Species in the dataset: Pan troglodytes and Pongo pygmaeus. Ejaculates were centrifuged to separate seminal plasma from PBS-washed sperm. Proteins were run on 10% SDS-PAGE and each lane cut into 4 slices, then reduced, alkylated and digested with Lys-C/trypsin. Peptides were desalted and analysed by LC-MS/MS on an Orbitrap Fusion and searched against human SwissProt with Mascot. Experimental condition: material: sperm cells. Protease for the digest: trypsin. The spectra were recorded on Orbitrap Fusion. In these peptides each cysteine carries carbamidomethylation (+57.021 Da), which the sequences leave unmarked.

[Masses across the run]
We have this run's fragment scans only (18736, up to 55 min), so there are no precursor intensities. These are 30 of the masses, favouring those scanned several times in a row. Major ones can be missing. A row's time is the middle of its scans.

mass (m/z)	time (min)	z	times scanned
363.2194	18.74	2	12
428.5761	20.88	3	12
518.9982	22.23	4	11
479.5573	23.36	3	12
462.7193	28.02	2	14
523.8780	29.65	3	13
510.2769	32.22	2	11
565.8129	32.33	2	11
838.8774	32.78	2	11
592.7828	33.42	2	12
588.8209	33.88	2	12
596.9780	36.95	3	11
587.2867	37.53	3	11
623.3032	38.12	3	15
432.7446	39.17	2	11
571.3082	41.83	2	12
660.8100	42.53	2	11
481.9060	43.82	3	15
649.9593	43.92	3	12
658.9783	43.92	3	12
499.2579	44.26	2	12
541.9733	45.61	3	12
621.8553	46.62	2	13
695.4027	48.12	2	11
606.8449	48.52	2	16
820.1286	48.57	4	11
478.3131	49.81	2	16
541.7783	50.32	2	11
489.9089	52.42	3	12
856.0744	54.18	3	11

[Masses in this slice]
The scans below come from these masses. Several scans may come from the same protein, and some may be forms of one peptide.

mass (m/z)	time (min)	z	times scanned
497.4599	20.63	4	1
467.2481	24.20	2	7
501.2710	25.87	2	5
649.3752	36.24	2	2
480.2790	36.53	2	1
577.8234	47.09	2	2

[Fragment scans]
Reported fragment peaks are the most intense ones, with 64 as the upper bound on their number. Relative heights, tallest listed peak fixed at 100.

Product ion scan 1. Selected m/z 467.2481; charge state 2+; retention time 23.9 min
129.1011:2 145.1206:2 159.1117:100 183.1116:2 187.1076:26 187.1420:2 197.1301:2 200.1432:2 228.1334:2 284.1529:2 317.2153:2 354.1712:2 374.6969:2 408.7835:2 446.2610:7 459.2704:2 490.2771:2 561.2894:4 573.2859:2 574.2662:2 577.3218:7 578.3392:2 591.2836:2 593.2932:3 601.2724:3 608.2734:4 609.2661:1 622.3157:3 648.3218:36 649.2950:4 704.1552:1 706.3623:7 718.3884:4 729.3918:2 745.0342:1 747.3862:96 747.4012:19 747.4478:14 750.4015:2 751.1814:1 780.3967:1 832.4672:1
Top hit: SVVSDEGLK - near certain
Protein: Heat shock 70 kDa protein 1-like (CK820_G0006881, A0A2J8NY09, Pan troglodytes)
Fragment matches: y3 (317.22), y4 (446.26), y5 (561.29), y6 (648.32), y7 (747.39), b2 (187.11), y1-H2O (129.10), a2 (159.11)

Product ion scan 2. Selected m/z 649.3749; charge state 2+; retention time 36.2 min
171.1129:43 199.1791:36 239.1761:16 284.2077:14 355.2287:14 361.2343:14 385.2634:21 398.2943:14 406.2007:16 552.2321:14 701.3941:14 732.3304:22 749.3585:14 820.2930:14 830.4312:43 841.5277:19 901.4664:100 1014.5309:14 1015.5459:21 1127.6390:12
Top hit: AVLIAESTQPIR - very likely
Protein: NUP210L isoform 1 (CK820_G0045220, A0A2J8Q3B2, Pan troglodytes)
Fragment matches: y3 (385.26), y6 (701.39), y7 (830.43), y8 (901.47), y10 (1127.64), b2 (171.11)

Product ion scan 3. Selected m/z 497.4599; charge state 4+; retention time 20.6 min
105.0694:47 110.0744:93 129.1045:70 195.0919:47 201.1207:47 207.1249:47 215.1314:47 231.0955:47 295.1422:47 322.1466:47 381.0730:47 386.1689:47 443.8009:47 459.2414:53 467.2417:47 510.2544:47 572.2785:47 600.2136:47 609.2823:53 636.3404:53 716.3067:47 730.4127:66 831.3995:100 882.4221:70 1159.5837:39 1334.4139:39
Top hit: VSGDSSHTETTAEEVPEDP - long shot
Protein: BCL6 corepressor (BCOR, K7CY39, Pan troglodytes), if the peptide is right
Fragment matches: y2 (231.10), b8^2+ (386.17), b14^2+ (716.31)

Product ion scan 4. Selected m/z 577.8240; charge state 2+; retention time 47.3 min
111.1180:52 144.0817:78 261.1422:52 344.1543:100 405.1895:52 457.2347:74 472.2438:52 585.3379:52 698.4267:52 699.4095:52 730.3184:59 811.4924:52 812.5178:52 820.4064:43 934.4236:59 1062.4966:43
Top hit: unidentified

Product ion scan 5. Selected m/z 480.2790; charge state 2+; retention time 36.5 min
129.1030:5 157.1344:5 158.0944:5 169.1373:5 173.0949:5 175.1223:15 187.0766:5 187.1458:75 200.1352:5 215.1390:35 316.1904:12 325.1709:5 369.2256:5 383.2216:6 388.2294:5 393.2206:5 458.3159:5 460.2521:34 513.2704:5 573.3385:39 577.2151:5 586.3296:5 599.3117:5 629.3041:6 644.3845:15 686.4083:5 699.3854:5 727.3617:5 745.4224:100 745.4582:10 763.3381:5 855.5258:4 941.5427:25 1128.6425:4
Top hit: TLTALGLDR - near certain
Protein: Cilia- and flagella-associated protein 45 (CK820_G0049279, A0A2J8JAA5, Pan troglodytes)
Fragment matches: y1 (175.12), y4 (460.25), y5 (573.34), y6 (644.38), y7 (745.42), b2 (215.14), b3 (316.19), y1-NH3 (158.09), a2 (187.15), int(TA) (173.09)

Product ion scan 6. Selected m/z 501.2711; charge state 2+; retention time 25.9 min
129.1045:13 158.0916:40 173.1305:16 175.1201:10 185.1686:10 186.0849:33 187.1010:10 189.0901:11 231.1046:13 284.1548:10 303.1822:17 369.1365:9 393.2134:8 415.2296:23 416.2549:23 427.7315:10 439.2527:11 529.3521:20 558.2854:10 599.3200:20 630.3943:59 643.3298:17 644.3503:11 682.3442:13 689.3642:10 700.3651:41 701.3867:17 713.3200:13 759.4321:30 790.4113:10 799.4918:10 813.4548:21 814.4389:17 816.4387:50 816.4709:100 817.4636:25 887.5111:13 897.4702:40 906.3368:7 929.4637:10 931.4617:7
Top hit: NAGETLLQR - near certain
Protein: BCL6 corepressor (BCOR, K7CY39, Pan troglodytes)
Fragment matches: y1 (175.12), y2 (303.18), y3 (416.25), y4 (529.35), y5 (630.39), y6 (759.43), y7 (816.47), y8 (887.51), b2 (186.08), b7-NH3 (682.34), a2 (158.09)

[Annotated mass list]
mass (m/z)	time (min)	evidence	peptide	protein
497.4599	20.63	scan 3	VSGDSSHTETTAEEVPEDP (only a guess)	BCOR, if the peptide is right
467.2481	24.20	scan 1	SVVSDEGLK	Heat shock 70 kDa protein 1-like (A0A2J8NY09)
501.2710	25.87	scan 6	NAGETLLQR	BCOR
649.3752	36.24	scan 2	AVLIAESTQPIR	NUP210L isoform 1 (A0A2J8Q3B2)
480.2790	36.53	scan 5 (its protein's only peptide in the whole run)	TLTALGLDR	Cilia- and flagella-associated protein 45 (A0A2J8JAA5) (rests on one peptide)
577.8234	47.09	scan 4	unlabelled	-